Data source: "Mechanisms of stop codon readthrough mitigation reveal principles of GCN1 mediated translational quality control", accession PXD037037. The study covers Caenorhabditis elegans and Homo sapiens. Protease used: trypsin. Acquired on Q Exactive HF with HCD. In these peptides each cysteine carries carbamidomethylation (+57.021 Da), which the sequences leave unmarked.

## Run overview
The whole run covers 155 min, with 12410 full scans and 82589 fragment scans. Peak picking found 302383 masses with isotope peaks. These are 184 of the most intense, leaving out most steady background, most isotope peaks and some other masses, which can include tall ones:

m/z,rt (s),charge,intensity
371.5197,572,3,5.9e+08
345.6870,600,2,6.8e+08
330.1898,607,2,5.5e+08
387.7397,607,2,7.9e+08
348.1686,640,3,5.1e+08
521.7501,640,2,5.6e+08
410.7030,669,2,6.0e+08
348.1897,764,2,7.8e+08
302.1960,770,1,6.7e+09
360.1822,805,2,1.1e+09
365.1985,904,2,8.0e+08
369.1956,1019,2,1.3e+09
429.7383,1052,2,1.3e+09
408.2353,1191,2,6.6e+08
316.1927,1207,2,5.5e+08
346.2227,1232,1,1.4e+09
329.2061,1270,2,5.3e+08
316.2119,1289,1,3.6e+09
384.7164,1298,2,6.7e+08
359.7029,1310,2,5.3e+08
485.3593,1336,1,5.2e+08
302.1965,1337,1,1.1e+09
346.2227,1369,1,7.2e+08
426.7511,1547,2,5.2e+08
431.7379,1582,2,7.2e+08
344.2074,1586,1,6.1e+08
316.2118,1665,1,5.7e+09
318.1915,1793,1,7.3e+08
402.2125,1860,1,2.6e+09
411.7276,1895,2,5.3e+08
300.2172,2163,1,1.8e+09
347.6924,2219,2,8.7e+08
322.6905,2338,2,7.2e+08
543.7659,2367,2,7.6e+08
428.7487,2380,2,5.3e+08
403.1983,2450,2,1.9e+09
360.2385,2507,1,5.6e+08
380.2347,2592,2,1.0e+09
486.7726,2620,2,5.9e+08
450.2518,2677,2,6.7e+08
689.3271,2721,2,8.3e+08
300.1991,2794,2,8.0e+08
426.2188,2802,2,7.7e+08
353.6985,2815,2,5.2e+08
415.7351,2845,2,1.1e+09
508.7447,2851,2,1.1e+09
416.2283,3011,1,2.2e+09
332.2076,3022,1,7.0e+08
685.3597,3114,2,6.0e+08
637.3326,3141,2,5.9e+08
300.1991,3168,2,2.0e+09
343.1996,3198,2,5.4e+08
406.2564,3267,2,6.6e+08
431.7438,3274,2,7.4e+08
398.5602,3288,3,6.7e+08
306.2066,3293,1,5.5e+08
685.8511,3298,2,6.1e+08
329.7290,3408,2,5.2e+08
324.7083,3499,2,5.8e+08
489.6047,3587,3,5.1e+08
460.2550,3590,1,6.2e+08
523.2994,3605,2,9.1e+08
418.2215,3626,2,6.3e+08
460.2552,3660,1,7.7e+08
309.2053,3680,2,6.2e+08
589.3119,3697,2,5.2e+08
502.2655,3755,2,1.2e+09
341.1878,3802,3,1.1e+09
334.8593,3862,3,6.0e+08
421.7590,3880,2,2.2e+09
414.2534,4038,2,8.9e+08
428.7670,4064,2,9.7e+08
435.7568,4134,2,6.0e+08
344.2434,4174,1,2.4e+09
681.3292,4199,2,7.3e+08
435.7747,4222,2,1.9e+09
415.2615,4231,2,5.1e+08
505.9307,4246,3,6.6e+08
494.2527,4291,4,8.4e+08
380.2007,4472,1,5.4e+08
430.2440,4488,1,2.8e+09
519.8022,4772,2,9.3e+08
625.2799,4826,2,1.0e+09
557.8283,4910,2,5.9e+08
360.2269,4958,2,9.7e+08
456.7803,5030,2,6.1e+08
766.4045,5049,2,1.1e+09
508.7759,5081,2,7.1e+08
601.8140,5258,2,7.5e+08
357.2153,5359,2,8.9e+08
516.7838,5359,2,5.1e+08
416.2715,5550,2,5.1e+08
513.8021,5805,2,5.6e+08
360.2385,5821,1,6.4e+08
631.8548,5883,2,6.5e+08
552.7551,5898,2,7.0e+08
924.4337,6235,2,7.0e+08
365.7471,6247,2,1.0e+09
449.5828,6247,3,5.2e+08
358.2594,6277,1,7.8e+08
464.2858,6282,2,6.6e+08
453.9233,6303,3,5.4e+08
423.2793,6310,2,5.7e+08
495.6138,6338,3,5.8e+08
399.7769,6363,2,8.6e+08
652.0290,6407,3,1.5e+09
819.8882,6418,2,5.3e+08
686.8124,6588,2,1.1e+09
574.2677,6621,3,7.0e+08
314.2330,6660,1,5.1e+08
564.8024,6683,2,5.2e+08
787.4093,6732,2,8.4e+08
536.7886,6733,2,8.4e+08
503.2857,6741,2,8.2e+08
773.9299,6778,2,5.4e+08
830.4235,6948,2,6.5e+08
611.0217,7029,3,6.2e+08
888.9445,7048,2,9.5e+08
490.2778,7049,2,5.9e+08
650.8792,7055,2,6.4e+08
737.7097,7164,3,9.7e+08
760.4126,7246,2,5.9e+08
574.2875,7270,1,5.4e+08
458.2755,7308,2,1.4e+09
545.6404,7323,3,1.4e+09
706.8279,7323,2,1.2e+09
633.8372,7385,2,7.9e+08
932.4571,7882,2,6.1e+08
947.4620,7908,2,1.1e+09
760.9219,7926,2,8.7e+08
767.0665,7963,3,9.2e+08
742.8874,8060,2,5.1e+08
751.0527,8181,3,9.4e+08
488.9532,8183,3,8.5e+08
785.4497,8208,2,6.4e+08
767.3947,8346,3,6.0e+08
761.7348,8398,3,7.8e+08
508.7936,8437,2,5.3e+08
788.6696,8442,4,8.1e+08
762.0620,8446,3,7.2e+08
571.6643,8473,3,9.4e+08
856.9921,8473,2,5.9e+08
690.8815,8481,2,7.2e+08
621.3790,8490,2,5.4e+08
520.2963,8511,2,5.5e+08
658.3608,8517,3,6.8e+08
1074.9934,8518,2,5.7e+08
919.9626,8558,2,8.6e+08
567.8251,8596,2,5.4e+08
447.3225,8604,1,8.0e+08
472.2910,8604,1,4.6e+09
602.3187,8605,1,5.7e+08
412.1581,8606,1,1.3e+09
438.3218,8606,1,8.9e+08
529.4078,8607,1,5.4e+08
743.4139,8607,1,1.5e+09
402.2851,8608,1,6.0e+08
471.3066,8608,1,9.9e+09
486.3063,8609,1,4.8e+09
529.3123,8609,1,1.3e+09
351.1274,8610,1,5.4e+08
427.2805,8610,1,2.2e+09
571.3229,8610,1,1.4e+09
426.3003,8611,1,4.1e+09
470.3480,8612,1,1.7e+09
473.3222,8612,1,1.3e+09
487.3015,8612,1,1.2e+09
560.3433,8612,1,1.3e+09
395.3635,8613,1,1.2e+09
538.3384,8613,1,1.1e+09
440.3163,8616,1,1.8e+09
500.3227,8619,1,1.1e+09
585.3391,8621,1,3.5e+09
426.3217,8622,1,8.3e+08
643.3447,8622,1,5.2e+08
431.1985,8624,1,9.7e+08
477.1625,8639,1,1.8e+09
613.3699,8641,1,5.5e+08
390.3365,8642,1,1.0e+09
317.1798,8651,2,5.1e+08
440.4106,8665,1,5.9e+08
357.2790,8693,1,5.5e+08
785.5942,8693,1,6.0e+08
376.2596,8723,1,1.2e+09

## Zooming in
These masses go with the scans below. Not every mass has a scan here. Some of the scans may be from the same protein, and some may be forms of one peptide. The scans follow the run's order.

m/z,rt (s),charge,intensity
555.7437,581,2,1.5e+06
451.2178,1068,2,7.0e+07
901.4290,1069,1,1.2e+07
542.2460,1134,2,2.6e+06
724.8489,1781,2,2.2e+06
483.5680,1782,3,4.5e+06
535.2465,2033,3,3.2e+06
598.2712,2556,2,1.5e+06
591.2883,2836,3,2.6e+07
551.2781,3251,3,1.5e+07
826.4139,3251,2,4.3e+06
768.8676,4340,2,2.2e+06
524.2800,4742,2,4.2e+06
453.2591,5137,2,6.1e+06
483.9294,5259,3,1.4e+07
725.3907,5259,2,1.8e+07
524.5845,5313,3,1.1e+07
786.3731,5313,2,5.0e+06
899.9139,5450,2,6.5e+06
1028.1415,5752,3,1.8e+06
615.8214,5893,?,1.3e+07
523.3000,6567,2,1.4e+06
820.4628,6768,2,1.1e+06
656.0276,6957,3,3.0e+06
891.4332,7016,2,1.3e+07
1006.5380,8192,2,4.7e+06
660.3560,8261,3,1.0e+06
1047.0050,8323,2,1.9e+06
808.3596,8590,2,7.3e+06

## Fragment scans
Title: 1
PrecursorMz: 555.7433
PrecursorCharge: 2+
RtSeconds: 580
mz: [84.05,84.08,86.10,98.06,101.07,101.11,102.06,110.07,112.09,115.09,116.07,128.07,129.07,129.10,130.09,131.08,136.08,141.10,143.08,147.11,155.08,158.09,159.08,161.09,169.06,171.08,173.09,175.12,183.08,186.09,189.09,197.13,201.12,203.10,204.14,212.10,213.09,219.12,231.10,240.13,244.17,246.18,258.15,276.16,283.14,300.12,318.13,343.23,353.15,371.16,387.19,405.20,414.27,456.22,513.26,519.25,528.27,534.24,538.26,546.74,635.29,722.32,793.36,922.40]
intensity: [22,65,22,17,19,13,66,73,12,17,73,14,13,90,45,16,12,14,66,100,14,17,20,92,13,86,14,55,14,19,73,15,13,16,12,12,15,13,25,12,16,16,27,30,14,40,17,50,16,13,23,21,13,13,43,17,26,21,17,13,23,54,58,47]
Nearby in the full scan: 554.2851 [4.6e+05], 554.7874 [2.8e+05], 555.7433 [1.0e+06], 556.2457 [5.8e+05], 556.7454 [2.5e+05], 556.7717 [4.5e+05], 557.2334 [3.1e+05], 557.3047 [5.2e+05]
Identified fragments: 147.11 -> y1 +K, 276.16 -> y2 +E, 405.20 -> y3 +E, 534.24 -> y4 +E, 635.29 -> y5 +T, 722.32 -> y6 +S, 793.36 -> y7 +A, 922.40 -> y8 +E, 189.09 -> b2 +ST, 318.13 -> b3 +E, 129.10 -> y1-H2O, 130.09 -> y1-NH3, 258.15 -> y2-H2O, 387.19 -> y3-H2O, 171.08 -> b2-H2O, 300.12 -> b3-H2O, 371.16 -> b4-H2O, 161.09 -> a2, 546.74 -> parent-H2O²⁺, 131.08 -> internal AS-CO, 159.08 -> internal AS, 203.10 -> internal TE-CO, 213.09 -> internal TE-H2O, 231.10 -> internal TE, 84.05 -> immonium E-H2O, 84.08 -> immonium K-NH3, 101.11 -> immonium K, 102.06 -> immonium E
ID: STEASTEEEK - near certain

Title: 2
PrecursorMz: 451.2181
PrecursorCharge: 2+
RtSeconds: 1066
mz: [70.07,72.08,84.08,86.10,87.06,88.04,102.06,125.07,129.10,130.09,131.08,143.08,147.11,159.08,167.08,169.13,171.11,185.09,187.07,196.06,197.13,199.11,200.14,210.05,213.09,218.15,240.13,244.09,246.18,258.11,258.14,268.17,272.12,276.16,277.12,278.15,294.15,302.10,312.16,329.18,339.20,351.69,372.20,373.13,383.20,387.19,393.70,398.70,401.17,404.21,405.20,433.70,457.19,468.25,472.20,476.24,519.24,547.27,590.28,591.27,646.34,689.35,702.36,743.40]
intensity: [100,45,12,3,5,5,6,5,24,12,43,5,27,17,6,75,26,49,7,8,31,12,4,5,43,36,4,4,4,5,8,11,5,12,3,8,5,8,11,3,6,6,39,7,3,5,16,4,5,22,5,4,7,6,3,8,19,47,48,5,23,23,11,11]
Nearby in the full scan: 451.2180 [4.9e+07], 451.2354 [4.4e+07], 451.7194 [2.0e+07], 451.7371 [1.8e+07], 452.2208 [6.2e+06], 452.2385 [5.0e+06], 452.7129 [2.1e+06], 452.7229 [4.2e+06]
Identified fragments: 147.11 -> y1 +K, 218.15 -> y2 +A, 404.21 -> y4 +GE, 519.24 -> y5 +D, 590.28 -> y6 +A, 689.35 -> y7 +V, 393.70 -> y8²⁺ +P, 213.09 -> b2 +DP, 312.16 -> b3 +V, 383.20 -> b4 +A, 129.10 -> y1-H2O, 130.09 -> y1-NH3, 200.14 -> y2-H2O, 329.18 -> y3-H2O, 387.19 -> y4-NH3, 294.15 -> b3-H2O, 88.04 -> a1, 185.09 -> a2, 169.13 -> internal PV-CO, 171.11 -> internal VA, 187.07 -> internal AD, 197.13 -> internal PV, 244.09 -> internal ADG, 258.11 -> internal GEA, 268.17 -> internal PVA, 302.10 -> internal DGE, 373.13 -> internal ADGE, 70.07 -> immonium P, 72.08 -> immonium V, 84.08 -> immonium K-NH3, 102.06 -> immonium E
ID: DPVADGEAK - near certain
Looks chimeric with: SAPVAAEEK [z=2] - 159.08 -> b2, 276.16 -> y2, 405.20 -> y3, 476.24 -> y4, 547.27 -> y5, 646.34 -> y6, 743.40 -> y7

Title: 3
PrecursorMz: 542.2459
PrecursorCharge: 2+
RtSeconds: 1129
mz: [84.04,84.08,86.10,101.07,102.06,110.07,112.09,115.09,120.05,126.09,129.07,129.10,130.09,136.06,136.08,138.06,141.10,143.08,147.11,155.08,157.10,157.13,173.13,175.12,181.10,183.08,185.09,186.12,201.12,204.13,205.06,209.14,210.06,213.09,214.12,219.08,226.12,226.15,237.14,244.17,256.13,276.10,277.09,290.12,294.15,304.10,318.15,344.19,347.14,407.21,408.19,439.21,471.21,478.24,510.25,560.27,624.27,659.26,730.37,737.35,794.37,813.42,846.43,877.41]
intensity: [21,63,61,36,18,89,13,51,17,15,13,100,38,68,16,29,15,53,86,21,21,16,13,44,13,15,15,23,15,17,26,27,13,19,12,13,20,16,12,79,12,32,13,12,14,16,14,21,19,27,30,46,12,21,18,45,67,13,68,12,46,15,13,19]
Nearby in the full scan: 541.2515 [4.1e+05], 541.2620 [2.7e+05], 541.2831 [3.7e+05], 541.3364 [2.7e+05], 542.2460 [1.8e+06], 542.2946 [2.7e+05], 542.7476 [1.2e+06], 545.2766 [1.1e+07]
Identified fragments: 147.11 -> y1 +K, 294.15 -> y2 +M[Oxidation], 408.19 -> y4 +GG, 624.27 -> y6 +SE, 737.35 -> y7 +L, 794.37 -> y8 +G, 471.21 -> y9²⁺ +M[Oxidation], 143.08 -> b2 +AA, 290.12 -> b3 +M[Oxidation], 347.14 -> b4 +G, 129.10 -> y1-H2O, 130.09 -> y1-NH3, 344.19 -> y4-CH4SO, 560.27 -> y6-CH4SO, 730.37 -> y8-CH4SO, 877.41 -> y9-CH4SO, 439.21 -> y9-CH4SO²⁺, 226.12 -> b3-CH4SO, 115.09 -> a2, 276.10 -> internal AM[Oxidation]G, 318.15 -> internal M[Oxidation]GL, 84.04 -> immonium E-H2O, 84.08 -> immonium K-NH3, 86.10 -> immonium L/I, 102.06 -> immonium E
ID: AAM[Oxidation]GLSEGGM[Oxidation]K - near certain

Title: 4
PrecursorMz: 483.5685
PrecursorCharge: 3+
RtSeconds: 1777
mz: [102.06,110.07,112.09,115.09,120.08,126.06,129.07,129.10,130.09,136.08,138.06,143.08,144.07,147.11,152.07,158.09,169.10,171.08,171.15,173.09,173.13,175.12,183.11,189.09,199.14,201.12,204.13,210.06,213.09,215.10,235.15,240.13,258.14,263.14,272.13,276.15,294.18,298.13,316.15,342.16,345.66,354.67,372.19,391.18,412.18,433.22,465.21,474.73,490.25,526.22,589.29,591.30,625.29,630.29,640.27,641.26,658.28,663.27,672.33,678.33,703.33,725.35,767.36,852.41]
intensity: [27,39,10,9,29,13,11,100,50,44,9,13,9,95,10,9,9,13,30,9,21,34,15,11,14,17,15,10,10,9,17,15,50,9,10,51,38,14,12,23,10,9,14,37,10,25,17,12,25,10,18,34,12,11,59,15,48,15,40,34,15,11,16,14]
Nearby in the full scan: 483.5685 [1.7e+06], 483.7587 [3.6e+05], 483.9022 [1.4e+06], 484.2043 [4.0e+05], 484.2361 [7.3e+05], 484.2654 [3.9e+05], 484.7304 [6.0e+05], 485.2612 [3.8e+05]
Identified fragments: 147.11 -> y1 +K, 276.15 -> y2 +E, 391.18 -> y3 +D, 490.25 -> y4 +V, 591.30 -> y5 +T, 678.33 -> y6 +S, 658.28 -> b5, 129.10 -> y1-H2O, 130.09 -> y1-NH3, 258.14 -> y2-H2O, 526.22 -> b4-H2O, 640.27 -> b5-H2O, 641.26 -> b5-NH3, 102.06 -> a1, 630.29 -> a5, 316.15 -> internal TVD, 112.09 -> immonium R-NH3
ID: EERENLSTVDEK - near certain

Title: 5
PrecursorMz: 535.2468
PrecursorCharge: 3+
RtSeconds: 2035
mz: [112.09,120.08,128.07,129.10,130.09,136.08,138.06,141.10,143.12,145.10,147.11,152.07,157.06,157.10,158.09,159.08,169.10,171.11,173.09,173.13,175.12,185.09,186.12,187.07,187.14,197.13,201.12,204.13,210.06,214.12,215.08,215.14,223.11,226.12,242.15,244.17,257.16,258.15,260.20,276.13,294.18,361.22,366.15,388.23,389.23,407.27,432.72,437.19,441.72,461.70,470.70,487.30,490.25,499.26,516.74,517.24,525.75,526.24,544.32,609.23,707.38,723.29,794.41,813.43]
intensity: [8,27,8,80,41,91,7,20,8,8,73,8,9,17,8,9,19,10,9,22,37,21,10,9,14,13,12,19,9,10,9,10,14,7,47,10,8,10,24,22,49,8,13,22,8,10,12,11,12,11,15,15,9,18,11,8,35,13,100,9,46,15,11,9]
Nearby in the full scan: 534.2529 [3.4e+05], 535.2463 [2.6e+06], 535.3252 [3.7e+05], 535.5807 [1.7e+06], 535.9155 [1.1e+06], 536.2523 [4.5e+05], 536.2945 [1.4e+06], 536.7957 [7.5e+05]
Identified fragments: 175.12 -> y1 +R, 388.23 -> y3 +NV, 487.30 -> y4 +V, 544.32 -> y5 +G, 707.38 -> y6 +Y, 794.41 -> y7 +S, 366.15 -> b3 +NNH, 437.19 -> b4 +A, 609.23 -> b6 +N[Deamidated]G, 158.09 -> y1-NH3, 257.16 -> y2-NH3, 432.72 -> y8-NH3²⁺, 112.09 -> immonium R-NH3, 136.08 -> immonium Y
ID: NNHAN[Deamidated]GNSSYGVNVR - very likely

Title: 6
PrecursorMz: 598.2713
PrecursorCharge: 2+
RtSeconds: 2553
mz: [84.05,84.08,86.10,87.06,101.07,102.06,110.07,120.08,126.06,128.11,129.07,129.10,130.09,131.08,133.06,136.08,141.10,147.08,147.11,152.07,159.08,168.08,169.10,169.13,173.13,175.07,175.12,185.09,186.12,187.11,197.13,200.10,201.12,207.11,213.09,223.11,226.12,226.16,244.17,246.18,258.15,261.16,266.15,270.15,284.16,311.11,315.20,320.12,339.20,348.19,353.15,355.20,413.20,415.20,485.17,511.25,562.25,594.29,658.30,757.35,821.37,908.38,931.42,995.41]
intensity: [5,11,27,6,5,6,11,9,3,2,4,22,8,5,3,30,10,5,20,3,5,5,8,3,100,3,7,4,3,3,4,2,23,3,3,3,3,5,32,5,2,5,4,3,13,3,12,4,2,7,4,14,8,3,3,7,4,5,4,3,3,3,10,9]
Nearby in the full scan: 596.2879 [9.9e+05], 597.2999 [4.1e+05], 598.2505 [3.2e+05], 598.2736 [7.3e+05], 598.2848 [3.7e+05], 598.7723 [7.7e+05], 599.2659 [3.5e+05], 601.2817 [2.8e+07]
Identified fragments: 147.11 -> y1 +K, 261.16 -> y2 +N, 348.19 -> y3 +S, 511.25 -> y4 +Y, 658.30 -> y5 +M[Oxidation], 908.38 -> y7 +SY, 995.41 -> y8 +S, 201.12 -> b2 +SL, 129.10 -> y1-H2O, 130.09 -> y1-NH3, 594.29 -> y5-CH4SO, 757.35 -> y6-CH4SO, 931.42 -> y8-CH4SO, 270.15 -> b3-H2O, 173.13 -> a2, 147.08 -> internal SS-CO, 175.07 -> internal SS, 311.11 -> internal YM[Oxidation], 485.17 -> internal SSYM[Oxidation], 84.08 -> immonium K-NH3, 86.10 -> immonium L/I, 87.06 -> immonium N, 136.08 -> immonium Y
ID: SLSSYM[Oxidation]YSNK - near certain

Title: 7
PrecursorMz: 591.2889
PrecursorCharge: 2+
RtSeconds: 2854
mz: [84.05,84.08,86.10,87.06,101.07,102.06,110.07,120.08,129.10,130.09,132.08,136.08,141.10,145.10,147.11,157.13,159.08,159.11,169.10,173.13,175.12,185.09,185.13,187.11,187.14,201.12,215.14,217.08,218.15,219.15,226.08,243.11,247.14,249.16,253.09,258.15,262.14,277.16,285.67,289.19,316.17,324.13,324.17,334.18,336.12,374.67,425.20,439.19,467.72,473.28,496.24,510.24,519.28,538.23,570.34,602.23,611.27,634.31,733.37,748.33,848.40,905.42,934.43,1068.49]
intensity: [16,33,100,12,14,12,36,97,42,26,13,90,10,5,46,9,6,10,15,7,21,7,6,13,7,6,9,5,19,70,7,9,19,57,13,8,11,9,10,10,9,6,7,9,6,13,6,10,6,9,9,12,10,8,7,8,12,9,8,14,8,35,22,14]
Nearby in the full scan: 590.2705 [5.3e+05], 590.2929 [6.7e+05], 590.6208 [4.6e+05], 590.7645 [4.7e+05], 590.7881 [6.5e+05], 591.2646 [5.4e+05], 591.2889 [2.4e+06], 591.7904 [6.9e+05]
Identified fragments: 147.11 -> y1 +K, 218.15 -> y2 +A, 289.19 -> y3 +A, 519.28 -> y5 +TE, 634.31 -> y6 +D, 733.37 -> y7 +V, 848.40 -> y8 +D, 905.42 -> y9 +G, 1068.49 -> y10 +Y, 277.16 -> b2 +IY, 334.18 -> b3 +G, 129.10 -> y1-H2O, 130.09 -> y1-NH3, 201.12 -> y2-NH3, 316.17 -> b3-H2O, 249.16 -> a2, 336.12 -> internal YGD, 84.05 -> immonium E-H2O, 84.08 -> immonium K-NH3, 86.10 -> immonium L/I, 102.06 -> immonium E, 136.08 -> immonium Y
ID: IYGDVDTEAAK - near certain

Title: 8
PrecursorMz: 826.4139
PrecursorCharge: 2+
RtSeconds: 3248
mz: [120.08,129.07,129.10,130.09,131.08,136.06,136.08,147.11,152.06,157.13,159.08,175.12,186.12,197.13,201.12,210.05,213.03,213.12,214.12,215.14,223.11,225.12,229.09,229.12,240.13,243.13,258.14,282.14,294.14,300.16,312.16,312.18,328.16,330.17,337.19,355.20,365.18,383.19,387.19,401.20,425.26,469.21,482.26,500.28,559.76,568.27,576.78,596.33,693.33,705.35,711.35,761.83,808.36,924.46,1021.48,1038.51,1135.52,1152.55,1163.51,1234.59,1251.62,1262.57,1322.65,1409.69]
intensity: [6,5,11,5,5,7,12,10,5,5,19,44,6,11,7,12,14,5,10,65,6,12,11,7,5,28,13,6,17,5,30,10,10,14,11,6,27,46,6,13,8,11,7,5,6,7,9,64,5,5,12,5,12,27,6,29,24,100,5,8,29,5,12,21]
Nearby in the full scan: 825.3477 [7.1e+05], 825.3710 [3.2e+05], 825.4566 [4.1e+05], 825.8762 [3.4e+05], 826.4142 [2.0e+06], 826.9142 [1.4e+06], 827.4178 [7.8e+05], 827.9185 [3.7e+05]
Identified fragments: 175.12 -> y1 +R, 425.26 -> y3 +LH, 596.33 -> y5 +GN, 711.35 -> y6 +D, 924.46 -> y8 +VN, 1038.51 -> y9 +N, 1152.55 -> y10 +N, 576.78 -> y10²⁺, 1251.62 -> y11 +V, 1322.65 -> y12 +A, 1409.69 -> y13 +S, 705.35 -> y13²⁺, 243.13 -> b2 +EI, 330.17 -> b3 +S, 401.20 -> b4 +A, 500.28 -> b5 +V, 808.36 -> y7-NH3, 1021.48 -> y9-NH3, 1135.52 -> y10-NH3, 568.27 -> y10-NH3²⁺, 1234.59 -> y11-NH3, 225.12 -> b2-H2O, 312.16 -> b3-H2O, 383.19 -> b4-H2O, 482.26 -> b5-H2O, 215.14 -> a2, 131.08 -> internal SA-CO, 159.08 -> internal SA, 186.12 -> internal VN-CO, 201.12 -> internal IS, 214.12 -> internal VN, 229.09 -> internal NN, 240.13 -> internal SAV-H2O, 258.14 -> internal SAV, 328.16 -> internal VNN
ID: EISAVNNVNDGNLHR - near certain

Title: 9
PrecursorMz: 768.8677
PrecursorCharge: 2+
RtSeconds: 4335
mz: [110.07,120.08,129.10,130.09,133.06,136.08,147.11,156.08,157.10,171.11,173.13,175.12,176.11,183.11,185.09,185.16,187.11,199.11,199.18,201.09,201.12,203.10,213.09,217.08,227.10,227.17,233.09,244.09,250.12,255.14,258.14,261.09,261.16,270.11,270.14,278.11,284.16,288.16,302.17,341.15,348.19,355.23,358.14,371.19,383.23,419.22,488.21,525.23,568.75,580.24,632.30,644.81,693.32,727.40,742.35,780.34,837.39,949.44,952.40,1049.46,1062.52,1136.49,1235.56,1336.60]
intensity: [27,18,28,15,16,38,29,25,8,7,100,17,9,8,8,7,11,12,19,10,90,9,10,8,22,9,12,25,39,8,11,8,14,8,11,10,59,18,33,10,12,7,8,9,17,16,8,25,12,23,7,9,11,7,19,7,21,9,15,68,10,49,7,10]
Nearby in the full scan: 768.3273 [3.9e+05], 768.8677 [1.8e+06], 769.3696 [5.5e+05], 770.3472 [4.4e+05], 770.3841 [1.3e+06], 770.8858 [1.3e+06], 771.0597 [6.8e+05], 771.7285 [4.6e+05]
Identified fragments: 175.12 -> y1 +R, 632.30 -> y6, 949.44 -> y9 +DTT, 1062.52 -> y10 +L, 644.81 -> y12²⁺ +PE, 120.08 -> immonium F
ID: FTPELDTTATNGNR - likely

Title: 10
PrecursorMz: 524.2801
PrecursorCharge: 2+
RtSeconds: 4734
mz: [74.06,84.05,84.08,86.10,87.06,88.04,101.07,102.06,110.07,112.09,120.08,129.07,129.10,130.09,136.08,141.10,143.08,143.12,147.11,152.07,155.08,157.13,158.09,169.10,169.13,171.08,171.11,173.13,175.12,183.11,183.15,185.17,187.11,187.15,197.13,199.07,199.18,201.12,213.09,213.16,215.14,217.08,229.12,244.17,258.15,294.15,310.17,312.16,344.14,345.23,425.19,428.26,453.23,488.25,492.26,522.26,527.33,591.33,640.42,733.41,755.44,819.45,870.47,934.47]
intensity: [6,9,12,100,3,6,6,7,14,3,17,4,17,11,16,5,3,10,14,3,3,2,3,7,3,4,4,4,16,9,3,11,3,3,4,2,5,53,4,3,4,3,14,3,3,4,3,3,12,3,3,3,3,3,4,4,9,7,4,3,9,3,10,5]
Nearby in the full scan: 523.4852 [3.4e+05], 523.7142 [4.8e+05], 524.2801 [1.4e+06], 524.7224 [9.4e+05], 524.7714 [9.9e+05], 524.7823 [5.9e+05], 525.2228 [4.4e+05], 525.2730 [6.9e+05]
Identified fragments: 175.12 -> y1 +R, 345.23 -> y3 +AV, 492.26 -> y4 +M[Oxidation], 591.33 -> y5 +V, 819.45 -> y7 +DI, 934.47 -> y8 +D, 229.12 -> b2 +ID, 344.14 -> b3 +D, 158.09 -> y1-NH3, 428.26 -> y4-CH4SO, 527.33 -> y5-CH4SO, 640.42 -> y6-CH4SO, 755.44 -> y7-CH4SO, 870.47 -> y8-CH4SO, 201.12 -> a2, 143.12 -> internal AV-CO, 171.11 -> internal AV, 185.17 -> internal IV-CO, 213.16 -> internal IV, 86.10 -> immonium L/I, 88.04 -> immonium D, 112.09 -> immonium R-NH3
ID: IDDIVM[Oxidation]AVR - near certain

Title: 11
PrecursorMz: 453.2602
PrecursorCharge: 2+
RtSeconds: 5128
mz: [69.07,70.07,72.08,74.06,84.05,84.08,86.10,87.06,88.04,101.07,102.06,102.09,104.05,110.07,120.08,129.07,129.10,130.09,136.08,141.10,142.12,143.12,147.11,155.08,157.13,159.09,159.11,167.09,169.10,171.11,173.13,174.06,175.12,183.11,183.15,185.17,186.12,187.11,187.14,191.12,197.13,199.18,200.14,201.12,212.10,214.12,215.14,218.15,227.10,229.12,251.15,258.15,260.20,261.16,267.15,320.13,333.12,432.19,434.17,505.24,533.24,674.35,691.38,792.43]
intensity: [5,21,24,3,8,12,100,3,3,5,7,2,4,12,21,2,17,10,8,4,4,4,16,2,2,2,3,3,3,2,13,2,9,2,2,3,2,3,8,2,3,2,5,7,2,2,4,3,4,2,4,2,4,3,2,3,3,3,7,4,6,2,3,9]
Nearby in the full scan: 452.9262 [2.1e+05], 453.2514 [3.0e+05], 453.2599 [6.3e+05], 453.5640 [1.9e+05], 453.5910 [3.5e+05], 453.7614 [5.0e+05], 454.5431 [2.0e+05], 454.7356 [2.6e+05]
Identified fragments: 147.11 -> y1 +K, 260.20 -> y2 +I, 691.38 -> y5 +W[Dioxidation]NV, 792.43 -> y6 +T, 215.14 -> b2 +IT, 129.10 -> y1-H2O, 130.09 -> y1-NH3, 674.35 -> y5-NH3, 197.13 -> b2-H2O, 187.14 -> a2, 186.12 -> internal NV-CO, 214.12 -> internal NV, 320.13 -> internal TW[Dioxidation], 333.12 -> internal W[Dioxidation]N, 432.19 -> internal W[Dioxidation]NV, 434.17 -> internal TW[Dioxidation]N, 533.24 -> internal TW[Dioxidation]NV, 72.08 -> immonium V, 74.06 -> immonium T, 84.08 -> immonium K-NH3, 86.10 -> immonium L/I, 87.06 -> immonium N, 159.09 -> immonium W
ID: ITW[Dioxidation]NVIK - toss-up

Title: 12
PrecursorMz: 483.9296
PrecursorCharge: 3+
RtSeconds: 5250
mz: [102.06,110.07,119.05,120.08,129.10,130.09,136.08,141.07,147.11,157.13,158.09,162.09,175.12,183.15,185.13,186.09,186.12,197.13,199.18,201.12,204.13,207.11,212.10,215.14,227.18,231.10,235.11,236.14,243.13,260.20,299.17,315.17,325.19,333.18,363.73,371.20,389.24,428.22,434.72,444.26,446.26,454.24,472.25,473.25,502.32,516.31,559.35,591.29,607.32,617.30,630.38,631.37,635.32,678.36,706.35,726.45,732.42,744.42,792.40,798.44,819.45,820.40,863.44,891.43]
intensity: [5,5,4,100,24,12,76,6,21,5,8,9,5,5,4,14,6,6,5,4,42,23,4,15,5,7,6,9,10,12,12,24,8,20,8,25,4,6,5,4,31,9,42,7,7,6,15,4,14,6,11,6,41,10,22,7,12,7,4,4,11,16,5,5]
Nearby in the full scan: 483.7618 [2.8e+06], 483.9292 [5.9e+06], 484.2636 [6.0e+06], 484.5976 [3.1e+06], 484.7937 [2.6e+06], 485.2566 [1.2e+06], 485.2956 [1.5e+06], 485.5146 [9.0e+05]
Identified fragments: 147.11 -> y1 +K, 204.13 -> y2 +G, 333.18 -> y3 +E, 446.26 -> y4 +L, 559.35 -> y5 +L, 630.38 -> y6 +A, 744.42 -> y7 +N, 371.20 -> b3 +RVD, 472.25 -> b4 +T, 635.32 -> b5 +Y, 706.35 -> b6 +A, 820.40 -> b7 +N, 891.43 -> b8 +A, 129.10 -> y1-H2O, 130.09 -> y1-NH3, 186.12 -> y2-H2O, 315.17 -> y3-H2O, 798.44 -> y8-NH3, 120.08 -> b2-NH3²⁺, 454.24 -> b4-H2O, 617.30 -> b5-H2O, 444.26 -> a4, 607.32 -> a5, 678.36 -> a6, 792.40 -> a7, 863.44 -> a8, 157.13 -> internal AL-CO, 158.09 -> internal AN-CO, 185.13 -> internal AL, 186.09 -> internal AN, 199.18 -> internal LL-CO, 207.11 -> internal YA-CO, 215.14 -> internal LE-CO, 227.18 -> internal LL, 235.11 -> internal YA, 243.13 -> internal LE, 299.17 -> internal NAL, 102.06 -> immonium E, 136.08 -> immonium Y
ID: RVDTYANALLEGK - near certain

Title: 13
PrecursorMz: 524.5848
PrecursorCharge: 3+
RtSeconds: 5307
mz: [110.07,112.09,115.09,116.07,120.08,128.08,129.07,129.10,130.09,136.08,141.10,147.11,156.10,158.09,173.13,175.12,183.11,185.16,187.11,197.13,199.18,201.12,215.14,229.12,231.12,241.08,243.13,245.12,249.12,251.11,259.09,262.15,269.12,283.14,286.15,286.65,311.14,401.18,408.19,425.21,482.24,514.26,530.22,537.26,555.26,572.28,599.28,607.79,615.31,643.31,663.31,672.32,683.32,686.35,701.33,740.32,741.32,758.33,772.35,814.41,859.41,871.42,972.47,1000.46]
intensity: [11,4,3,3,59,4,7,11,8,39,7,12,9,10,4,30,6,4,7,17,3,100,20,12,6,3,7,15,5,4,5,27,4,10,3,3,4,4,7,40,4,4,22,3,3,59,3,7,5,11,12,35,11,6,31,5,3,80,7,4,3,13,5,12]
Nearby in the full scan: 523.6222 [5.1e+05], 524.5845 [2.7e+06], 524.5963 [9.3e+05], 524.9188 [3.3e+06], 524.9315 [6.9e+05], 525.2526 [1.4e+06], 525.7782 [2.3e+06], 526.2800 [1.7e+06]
Identified fragments: 175.12 -> y1 +R, 262.15 -> y2 +S, 425.21 -> y3 +Y, 572.28 -> y4 +F, 286.65 -> y4²⁺, 701.33 -> y5 +E, 814.41 -> y6 +I, 607.79 -> y9²⁺ +RED, 672.32 -> y10²⁺ +E, 229.12 -> b2 +DI, 514.26 -> b4 +ER, 643.31 -> b5 +E, 758.33 -> b6 +D, 871.42 -> b7 +I, 1000.46 -> b8 +E, 158.09 -> y1-NH3, 245.12 -> y2-NH3, 408.19 -> y3-NH3, 555.26 -> y4-NH3, 683.32 -> y5-H2O, 599.28 -> y9-NH3²⁺, 663.31 -> y10-H2O²⁺, 249.12 -> b4-NH3²⁺, 740.32 -> b6-H2O, 201.12 -> a2, 615.31 -> a5, 972.47 -> a8, 215.14 -> internal IE-CO, 243.13 -> internal IE, 283.14 -> internal FY-CO, 286.15 -> internal ER, 311.14 -> internal FY, 401.18 -> internal RED, 530.22 -> internal ERED, 112.09 -> immonium R-NH3, 120.08 -> immonium F, 136.08 -> immonium Y
ID: DIEREDIEFYSR - near certain

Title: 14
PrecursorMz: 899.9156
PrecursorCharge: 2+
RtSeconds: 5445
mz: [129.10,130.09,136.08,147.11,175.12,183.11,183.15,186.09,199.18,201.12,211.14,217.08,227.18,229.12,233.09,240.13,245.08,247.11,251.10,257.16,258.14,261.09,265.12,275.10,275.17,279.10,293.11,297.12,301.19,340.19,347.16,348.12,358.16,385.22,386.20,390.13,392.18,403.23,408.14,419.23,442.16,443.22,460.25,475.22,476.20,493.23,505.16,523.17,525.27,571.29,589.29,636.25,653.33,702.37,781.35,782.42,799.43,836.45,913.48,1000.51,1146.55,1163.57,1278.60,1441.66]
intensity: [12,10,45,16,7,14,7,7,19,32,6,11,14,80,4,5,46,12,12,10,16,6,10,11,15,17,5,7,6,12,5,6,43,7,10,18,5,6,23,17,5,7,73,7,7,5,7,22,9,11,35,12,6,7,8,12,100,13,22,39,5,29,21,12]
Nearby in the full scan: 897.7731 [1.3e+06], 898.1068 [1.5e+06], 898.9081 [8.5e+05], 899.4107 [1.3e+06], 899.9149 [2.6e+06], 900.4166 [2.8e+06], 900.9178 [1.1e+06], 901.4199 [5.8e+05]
Identified fragments: 147.11 -> y1 +K, 275.17 -> y2 +Q, 403.23 -> y3 +Q, 460.25 -> y4 +G, 589.29 -> y5 +E, 702.37 -> y6 +L, 799.43 -> y7 +P, 913.48 -> y8 +N, 1000.51 -> y9 +S, 1163.57 -> y10 +Y, 1278.60 -> y11 +D, 1441.66 -> y12 +Y, 229.12 -> b2 +ID, 358.16 -> b3 +E, 636.25 -> b5 +YD, 129.10 -> y1-H2O, 130.09 -> y1-NH3, 257.16 -> y2-H2O, 258.14 -> y2-NH3, 385.22 -> y3-H2O, 386.20 -> y3-NH3, 443.22 -> y4-NH3, 571.29 -> y5-H2O, 1146.55 -> y10-NH3, 201.12 -> a2, 183.15 -> internal PL-CO, 186.09 -> internal GQ, 211.14 -> internal PL, 217.08 -> internal DE-CO, 233.09 -> internal YS-H2O, 245.08 -> internal DE, 251.10 -> internal YS, 265.12 -> internal EY-CO, 275.10 -> internal EY-H2O, 279.10 -> internal YD, 293.11 -> internal EY, 340.19 -> internal PLE, 390.13 -> internal DEY-H2O, 408.14 -> internal DEY, 442.16 -> internal YDY, 523.17 -> internal DEYD, 525.27 -> internal PLEGQ, 653.33 -> internal PLEGQQ, 136.08 -> immonium Y
ID: IDEYDYSNPLEGQQK - near certain

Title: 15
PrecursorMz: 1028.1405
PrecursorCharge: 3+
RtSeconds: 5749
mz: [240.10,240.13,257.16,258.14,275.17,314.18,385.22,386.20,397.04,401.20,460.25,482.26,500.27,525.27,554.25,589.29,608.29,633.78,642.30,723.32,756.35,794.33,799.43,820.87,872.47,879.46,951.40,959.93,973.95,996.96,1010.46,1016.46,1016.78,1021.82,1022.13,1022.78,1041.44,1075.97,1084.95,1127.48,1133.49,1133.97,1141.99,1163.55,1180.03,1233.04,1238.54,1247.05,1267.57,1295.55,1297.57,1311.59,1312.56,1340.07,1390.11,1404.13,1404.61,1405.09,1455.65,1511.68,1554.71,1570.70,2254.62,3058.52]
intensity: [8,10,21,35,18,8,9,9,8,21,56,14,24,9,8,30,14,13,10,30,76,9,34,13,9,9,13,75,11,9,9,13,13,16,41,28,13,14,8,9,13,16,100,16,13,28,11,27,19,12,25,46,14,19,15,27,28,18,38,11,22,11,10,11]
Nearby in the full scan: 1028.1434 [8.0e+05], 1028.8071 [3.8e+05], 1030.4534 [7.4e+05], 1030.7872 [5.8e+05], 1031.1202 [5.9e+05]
Identified fragments: 275.17 -> y2 +QK, 460.25 -> y4 +GQ, 589.29 -> y5 +E, 799.43 -> y7 +PL, 1163.55 -> y10 +YSN, 1570.70 -> y13 +EYD, 1180.03 -> y19²⁺, 608.29 -> b6, 723.32 -> b7 +D, 1127.48 -> b10 +FQE, 642.30 -> b11²⁺ +R, 1511.68 -> b13 +ID, 756.35 -> b13²⁺, 820.87 -> b14²⁺ +E, 959.93 -> b16²⁺ +YD, 1041.44 -> b17²⁺ +Y, 1084.95 -> b18²⁺ +S, 1141.99 -> b19²⁺ +N, 1247.05 -> b21²⁺ +PL, 1311.59 -> b22²⁺ +E, 1340.07 -> b23²⁺ +G, 1404.13 -> b24²⁺ +Q, 257.16 -> y2-H2O, 258.14 -> y2-NH3, 385.22 -> y3-H2O, 386.20 -> y3-NH3, 633.78 -> b11-NH3²⁺, 951.40 -> b16-NH3²⁺, 1075.97 -> b18-H2O²⁺, 1133.49 -> b19-NH3²⁺, 1238.54 -> b21-NH3²⁺, 1021.82 -> parent-H2O³⁺, 1022.13 -> parent-NH3³⁺, 525.27 -> internal PLEGQ
ID: GAHARDDFQERIDEYDYSNPLEGQQK at M+1 - near certain

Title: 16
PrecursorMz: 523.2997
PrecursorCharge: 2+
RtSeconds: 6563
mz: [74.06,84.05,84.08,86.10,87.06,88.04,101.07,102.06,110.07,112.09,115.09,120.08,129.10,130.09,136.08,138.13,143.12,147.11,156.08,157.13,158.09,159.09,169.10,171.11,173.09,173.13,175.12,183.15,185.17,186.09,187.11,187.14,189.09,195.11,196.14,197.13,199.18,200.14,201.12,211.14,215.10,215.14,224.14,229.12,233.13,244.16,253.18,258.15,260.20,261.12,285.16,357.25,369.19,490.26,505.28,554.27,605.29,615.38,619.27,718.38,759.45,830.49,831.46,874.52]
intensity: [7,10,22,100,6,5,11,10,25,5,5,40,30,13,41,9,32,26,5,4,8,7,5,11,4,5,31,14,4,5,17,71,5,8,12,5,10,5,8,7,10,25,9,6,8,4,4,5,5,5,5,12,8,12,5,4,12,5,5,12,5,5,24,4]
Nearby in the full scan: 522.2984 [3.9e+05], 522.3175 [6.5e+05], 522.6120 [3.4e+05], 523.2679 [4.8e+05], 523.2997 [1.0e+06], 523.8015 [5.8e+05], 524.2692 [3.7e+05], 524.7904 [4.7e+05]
Identified fragments: 175.12 -> y1 +R, 490.26 -> y4 +SLD, 605.29 -> y5 +D, 718.38 -> y6 +L, 831.46 -> y7 +L, 215.14 -> b2 +TI, 158.09 -> y1-NH3, 197.13 -> b2-H2O, 74.06 -> a1, 187.14 -> a2, 86.10 -> immonium L/I, 88.04 -> immonium D, 112.09 -> immonium R-NH3
ID: TILLDSLDR - near certain

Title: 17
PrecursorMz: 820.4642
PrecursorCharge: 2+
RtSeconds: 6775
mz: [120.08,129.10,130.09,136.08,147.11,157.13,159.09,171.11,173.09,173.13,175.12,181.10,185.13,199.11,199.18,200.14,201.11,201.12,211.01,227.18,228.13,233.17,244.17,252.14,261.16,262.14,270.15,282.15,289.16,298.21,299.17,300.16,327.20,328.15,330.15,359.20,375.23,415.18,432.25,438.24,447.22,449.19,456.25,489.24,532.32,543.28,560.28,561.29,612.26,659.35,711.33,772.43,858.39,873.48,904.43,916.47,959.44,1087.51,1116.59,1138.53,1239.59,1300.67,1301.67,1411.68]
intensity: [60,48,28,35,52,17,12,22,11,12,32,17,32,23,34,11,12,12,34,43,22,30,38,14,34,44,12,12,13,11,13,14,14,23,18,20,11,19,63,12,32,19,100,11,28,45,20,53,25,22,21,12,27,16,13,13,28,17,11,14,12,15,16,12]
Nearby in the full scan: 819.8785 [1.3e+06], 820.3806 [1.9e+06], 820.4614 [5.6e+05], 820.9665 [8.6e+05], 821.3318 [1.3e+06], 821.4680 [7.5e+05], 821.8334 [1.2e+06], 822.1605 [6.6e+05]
Identified fragments: 175.12 -> y1 +R, 289.16 -> y2 +N, 489.24 -> y4 +AE, 560.28 -> y5 +A, 659.35 -> y6 +V, 772.43 -> y7 +I, 873.48 -> y8 +T, 1300.67 -> y12, 227.18 -> b2 +LL, 199.18 -> a2, 1301.67 -> y12+i
ID: LLINANQTIVAAENR - very likely

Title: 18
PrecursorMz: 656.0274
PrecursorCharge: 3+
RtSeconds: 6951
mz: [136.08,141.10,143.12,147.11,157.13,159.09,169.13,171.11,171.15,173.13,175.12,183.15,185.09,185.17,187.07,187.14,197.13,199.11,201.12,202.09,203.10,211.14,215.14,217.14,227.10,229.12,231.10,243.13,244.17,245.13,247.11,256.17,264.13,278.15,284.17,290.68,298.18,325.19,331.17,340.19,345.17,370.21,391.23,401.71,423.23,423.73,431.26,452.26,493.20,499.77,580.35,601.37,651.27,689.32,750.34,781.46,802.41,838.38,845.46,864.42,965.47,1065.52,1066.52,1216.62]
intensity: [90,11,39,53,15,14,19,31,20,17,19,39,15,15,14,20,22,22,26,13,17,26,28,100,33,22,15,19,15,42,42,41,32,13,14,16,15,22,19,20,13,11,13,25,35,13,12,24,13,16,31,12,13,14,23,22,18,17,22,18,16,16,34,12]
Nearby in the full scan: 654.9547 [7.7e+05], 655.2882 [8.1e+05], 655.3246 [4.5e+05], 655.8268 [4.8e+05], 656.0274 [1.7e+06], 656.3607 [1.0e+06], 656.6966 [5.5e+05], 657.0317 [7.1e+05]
Identified fragments: 147.11 -> y1 +K, 431.26 -> y4 +NAV, 601.37 -> y6 +AV, 845.46 -> y8 +PM[Oxidation], 423.23 -> y8²⁺, 781.46 -> y8-CH4SO, 391.23 -> y8-CH4SO²⁺, 171.15 -> a2, 159.09 -> immonium W
ID: VVSQHSWLLAPM[Oxidation]AVNAVK - toss-up

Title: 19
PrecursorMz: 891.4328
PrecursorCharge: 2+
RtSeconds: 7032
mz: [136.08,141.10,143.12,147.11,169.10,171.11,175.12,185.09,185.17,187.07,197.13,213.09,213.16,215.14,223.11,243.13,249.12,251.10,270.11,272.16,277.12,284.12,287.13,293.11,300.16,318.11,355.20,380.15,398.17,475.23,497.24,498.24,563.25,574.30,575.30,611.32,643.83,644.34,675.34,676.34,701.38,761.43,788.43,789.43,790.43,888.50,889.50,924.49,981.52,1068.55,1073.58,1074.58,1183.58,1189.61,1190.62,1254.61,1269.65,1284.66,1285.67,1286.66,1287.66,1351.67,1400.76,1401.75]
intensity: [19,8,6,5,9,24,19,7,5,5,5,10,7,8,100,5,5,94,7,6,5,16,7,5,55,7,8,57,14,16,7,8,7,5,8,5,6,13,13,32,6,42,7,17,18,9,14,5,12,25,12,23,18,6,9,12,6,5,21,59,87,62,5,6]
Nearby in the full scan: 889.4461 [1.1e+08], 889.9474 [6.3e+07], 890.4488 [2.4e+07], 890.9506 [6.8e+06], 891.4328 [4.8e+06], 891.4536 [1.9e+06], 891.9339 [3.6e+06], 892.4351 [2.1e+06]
Identified fragments: 175.12 -> y1 +R, 761.43 -> y7, 924.49 -> y8 +Y, 981.52 -> y9 +G, 1068.55 -> y10 +S, 1183.58 -> y11 +D, 1254.61 -> y12 +A, 1351.67 -> y13 +P, 676.34 -> y13²⁺, 171.11 -> b2 +LG, 300.16 -> b3 +E, 143.12 -> a2, 272.16 -> a3, 284.12 -> internal PAD, 318.11 -> internal GEM, 136.08 -> immonium Y
ID: LGEMPADSGYPAYLAAR - near certain

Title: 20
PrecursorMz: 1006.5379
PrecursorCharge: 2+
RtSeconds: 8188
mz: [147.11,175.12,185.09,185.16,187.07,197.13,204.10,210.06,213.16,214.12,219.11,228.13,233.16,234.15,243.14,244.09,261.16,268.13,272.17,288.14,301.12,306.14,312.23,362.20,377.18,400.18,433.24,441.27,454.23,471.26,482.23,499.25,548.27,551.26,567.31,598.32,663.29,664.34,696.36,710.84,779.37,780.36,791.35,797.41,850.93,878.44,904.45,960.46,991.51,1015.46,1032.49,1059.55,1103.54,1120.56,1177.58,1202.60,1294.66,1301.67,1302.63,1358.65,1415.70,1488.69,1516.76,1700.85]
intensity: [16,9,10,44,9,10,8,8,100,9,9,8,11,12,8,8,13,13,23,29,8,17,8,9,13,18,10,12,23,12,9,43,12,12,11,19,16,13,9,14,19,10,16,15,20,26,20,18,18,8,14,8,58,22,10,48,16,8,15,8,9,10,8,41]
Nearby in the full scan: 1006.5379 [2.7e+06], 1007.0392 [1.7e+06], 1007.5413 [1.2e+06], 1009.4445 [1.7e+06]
Identified fragments: 147.11 -> y1 +K, 261.16 -> y2 +N, 362.20 -> y3 +T, 433.24 -> y4 +A, 548.27 -> y5 +D, 663.29 -> y6 +D, 791.35 -> y7 +Q, 904.45 -> y8 +L, 1032.49 -> y9 +Q, 1103.54 -> y10 +A, 1202.60 -> y11 +V, 1301.67 -> y12 +V, 1415.70 -> y13 +N, 1516.76 -> y14 +T, 1700.85 -> y16 +PS, 850.93 -> y16²⁺, 213.16 -> b2 +VL, 312.23 -> b3 +V, 1015.46 -> y9-NH3, 185.16 -> a2, 185.09 -> internal PS, 187.07 -> internal DA, 197.13 -> internal VP, 214.12 -> internal NV, 244.09 -> internal QD, 400.18 -> internal PSTN, 499.25 -> internal PSTNV, 598.32 -> internal PSTNVV
ID: VLVPSTNVVAQLQDDATNK - near certain

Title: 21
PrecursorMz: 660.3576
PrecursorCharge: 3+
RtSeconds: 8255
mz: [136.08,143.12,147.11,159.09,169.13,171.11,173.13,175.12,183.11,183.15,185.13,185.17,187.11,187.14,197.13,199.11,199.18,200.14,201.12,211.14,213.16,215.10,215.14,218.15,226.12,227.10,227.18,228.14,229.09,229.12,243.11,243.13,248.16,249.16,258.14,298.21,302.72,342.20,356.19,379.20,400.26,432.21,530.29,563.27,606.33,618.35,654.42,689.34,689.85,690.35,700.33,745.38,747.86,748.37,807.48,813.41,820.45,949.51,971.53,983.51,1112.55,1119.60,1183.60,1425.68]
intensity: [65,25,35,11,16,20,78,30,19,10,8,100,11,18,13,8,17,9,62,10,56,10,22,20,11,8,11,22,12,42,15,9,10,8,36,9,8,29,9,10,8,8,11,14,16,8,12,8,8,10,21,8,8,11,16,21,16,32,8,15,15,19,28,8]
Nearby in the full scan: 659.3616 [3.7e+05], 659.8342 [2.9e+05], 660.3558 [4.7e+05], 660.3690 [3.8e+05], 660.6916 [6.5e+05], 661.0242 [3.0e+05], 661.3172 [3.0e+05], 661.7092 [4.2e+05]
Identified fragments: no assignments
ID: no peptide assigned

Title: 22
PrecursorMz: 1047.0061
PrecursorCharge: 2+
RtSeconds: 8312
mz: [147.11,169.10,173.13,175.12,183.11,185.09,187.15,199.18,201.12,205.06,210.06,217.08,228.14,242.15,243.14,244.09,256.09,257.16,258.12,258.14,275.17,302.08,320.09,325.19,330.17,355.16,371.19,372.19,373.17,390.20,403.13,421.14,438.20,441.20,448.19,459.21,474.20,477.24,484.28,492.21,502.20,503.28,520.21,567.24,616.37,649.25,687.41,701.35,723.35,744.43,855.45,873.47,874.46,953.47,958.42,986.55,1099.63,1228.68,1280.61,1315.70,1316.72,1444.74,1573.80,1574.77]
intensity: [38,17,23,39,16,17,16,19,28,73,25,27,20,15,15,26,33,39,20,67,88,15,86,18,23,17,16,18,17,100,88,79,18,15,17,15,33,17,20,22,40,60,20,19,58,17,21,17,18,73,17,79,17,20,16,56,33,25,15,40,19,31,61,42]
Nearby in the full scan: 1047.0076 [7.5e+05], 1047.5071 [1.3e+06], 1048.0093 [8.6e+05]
Identified fragments: 147.11 -> y1 +K, 275.17 -> y2 +Q, 390.20 -> y3 +D, 503.28 -> y4 +I, 616.37 -> y5 +L, 687.41 -> y6 +A, 744.43 -> y7 +G, 873.47 -> y8 +E, 986.55 -> y9 +I, 1099.63 -> y10 +L, 1228.68 -> y11 +E, 1315.70 -> y12 +S, 1444.74 -> y13 +E, 1573.80 -> y14 +E, 205.06 -> b2 +M[Oxidation]G, 320.09 -> b3 +D, 421.14 -> b4 +T, 520.21 -> b5 +V, 649.25 -> b6 +E, 257.16 -> y2-H2O, 258.14 -> y2-NH3, 372.19 -> y3-H2O, 373.17 -> y3-NH3, 256.09 -> b3-CH4SO, 302.08 -> b3-H2O, 403.13 -> b4-H2O, 502.20 -> b5-H2O, 492.21 -> a5, 173.13 -> internal TV-CO, 183.11 -> internal TV-H2O, 201.12 -> internal TV, 217.08 -> internal DT, 242.15 -> internal GAL, 243.14 -> internal EL, 244.09 -> internal DQ, 330.17 -> internal TVE, 371.19 -> internal IEGA, 459.21 -> internal TVEE
ID: M[Oxidation]GDTVEESELIEGALIDQK - near certain

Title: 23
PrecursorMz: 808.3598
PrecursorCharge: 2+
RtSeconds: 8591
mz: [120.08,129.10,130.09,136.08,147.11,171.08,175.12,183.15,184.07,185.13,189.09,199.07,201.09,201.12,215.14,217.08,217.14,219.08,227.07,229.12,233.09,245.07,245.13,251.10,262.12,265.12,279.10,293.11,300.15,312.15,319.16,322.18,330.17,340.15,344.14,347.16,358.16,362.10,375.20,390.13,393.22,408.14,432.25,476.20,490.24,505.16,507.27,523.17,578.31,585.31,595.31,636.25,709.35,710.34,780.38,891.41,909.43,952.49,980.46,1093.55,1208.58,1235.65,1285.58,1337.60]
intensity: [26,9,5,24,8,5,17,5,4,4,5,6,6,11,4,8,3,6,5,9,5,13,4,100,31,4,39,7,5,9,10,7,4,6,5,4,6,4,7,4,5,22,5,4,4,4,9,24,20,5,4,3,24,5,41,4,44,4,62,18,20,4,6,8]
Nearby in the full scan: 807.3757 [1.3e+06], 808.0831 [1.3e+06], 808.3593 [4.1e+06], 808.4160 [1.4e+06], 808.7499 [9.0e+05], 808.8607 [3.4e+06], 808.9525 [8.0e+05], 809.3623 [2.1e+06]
Identified fragments: 175.12 -> y1 +R, 322.18 -> y2 +F, 393.22 -> y3 +A, 507.27 -> y4 +N, 578.31 -> y5 +A, 709.35 -> y6 +M, 780.38 -> y7 +A, 909.43 -> y8 +E, 980.46 -> y9 +A, 1093.55 -> y10 +L, 1208.58 -> y11 +D, 1337.60 -> y12 +E, 279.10 -> b2 +DY, 408.14 -> b3 +E, 523.17 -> b4 +D, 636.25 -> b5 +L, 490.24 -> y4-NH3, 891.41 -> y8-H2O, 390.13 -> b3-H2O, 505.16 -> b4-H2O, 251.10 -> a2, 185.13 -> internal LA, 201.09 -> internal AE, 201.12 -> internal DL-CO, 227.07 -> internal ED-H2O, 229.12 -> internal DL, 245.07 -> internal ED, 265.12 -> internal YE-CO, 293.11 -> internal YE, 300.15 -> internal DLA, 340.15 -> internal EDL-H2O, 358.16 -> internal EDL, 120.08 -> immonium F, 136.08 -> immonium Y
ID: DYEDLAEAMANAFR - near certain

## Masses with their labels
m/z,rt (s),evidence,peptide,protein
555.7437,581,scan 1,STEASTEEEK,Proteoglycan 4 (Q23330)
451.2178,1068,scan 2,DPVADGEAK,vha-13
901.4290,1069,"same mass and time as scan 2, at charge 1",DPVADGEAK,vha-13
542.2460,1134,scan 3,AAM[Oxidation]GLSEGGM[Oxidation]K,sdha-2
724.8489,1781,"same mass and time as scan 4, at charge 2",EERENLSTVDEK,Proteoglycan 4 (Q23330)
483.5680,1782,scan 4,EERENLSTVDEK,Proteoglycan 4 (Q23330)
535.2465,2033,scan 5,NNHAN[Deamidated]GNSSYGVNVR,cct-4
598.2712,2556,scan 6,SLSSYM[Oxidation]YSNK,Uncharacterized protein (C9IY21)
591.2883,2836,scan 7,IYGDVDTEAAK,dao-3
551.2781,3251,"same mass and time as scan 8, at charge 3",EISAVNNVNDGNLHR,Uncharacterized protein (C9IY21)
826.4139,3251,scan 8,EISAVNNVNDGNLHR,Uncharacterized protein (C9IY21)
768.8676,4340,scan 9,FTPELDTTATNGNR (uncertain),"rcor-1, if the peptide is right"
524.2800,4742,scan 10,IDDIVM[Oxidation]AVR,cct-4
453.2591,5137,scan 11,ITW[Dioxidation]NVIK (uncertain),"vha-13, if the peptide is right"
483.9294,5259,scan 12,RVDTYANALLEGK,kdp-1
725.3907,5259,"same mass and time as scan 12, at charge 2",RVDTYANALLEGK,kdp-1
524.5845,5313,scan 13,DIEREDIEFYSR,cct-4
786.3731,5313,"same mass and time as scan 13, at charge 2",DIEREDIEFYSR,cct-4
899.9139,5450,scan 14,IDEYDYSNPLEGQQK,sdha-2
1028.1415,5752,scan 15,GAHARDDFQERIDEYDYSNPLEGQQK at M+1,sdha-2
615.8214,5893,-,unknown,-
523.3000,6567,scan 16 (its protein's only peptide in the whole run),TILLDSLDR,mon-2 (rests on one peptide)
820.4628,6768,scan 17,LLINANQTIVAAENR,sdha-2
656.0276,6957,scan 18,VVSQHSWLLAPM[Oxidation]AVNAVK (uncertain),"cct-4, if the peptide is right"
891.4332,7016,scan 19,LGEMPADSGYPAYLAAR,vha-13
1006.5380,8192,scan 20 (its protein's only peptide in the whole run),VLVPSTNVVAQLQDDATNK,prp-21 (rests on one peptide)
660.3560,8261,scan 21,unknown,-
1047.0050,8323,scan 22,M[Oxidation]GDTVEESELIEGALIDQK,cct-4
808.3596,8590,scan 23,DYEDLAEAMANAFR,vha-13

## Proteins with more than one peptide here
- Scans 1 and 4: 2 peptides of Proteoglycan 4 (CELE_ZC449.5, Q23330). These scans cover residues 184-193 and 449-460 of its 493 residues.
- Scans 2, 19 and 23: 3 peptides of V-type proton ATPase catalytic subunit A (vha-13, Q9XW92). These scans cover residues 354-370, 577-585 and 589-602 of its 606 residues. Scan 11 may belong here too.
- Scans 3, 14, 15 and 17: 4 peptides of Succinate dehydrogenase [ubiquinone] flavoprotein subunit, mitochondrial (sdha-2, O44954). These scans cover residues 50-60, 547-561 and 566-591 of its 640 residues.
- Scans 5, 10, 13 and 22: 4 peptides of T-complex protein 1 subunit delta (cct-4, P47208). These scans cover residues 213-231, 327-338, 482-496 and 532-540 of its 540 residues. Scan 18 may belong here too.
- Scans 6 and 8: 2 peptides of Uncharacterized protein (CELE_ZK1058.9, C9IY21). These scans cover residues 143-157 and 262-271 of its 312 residues.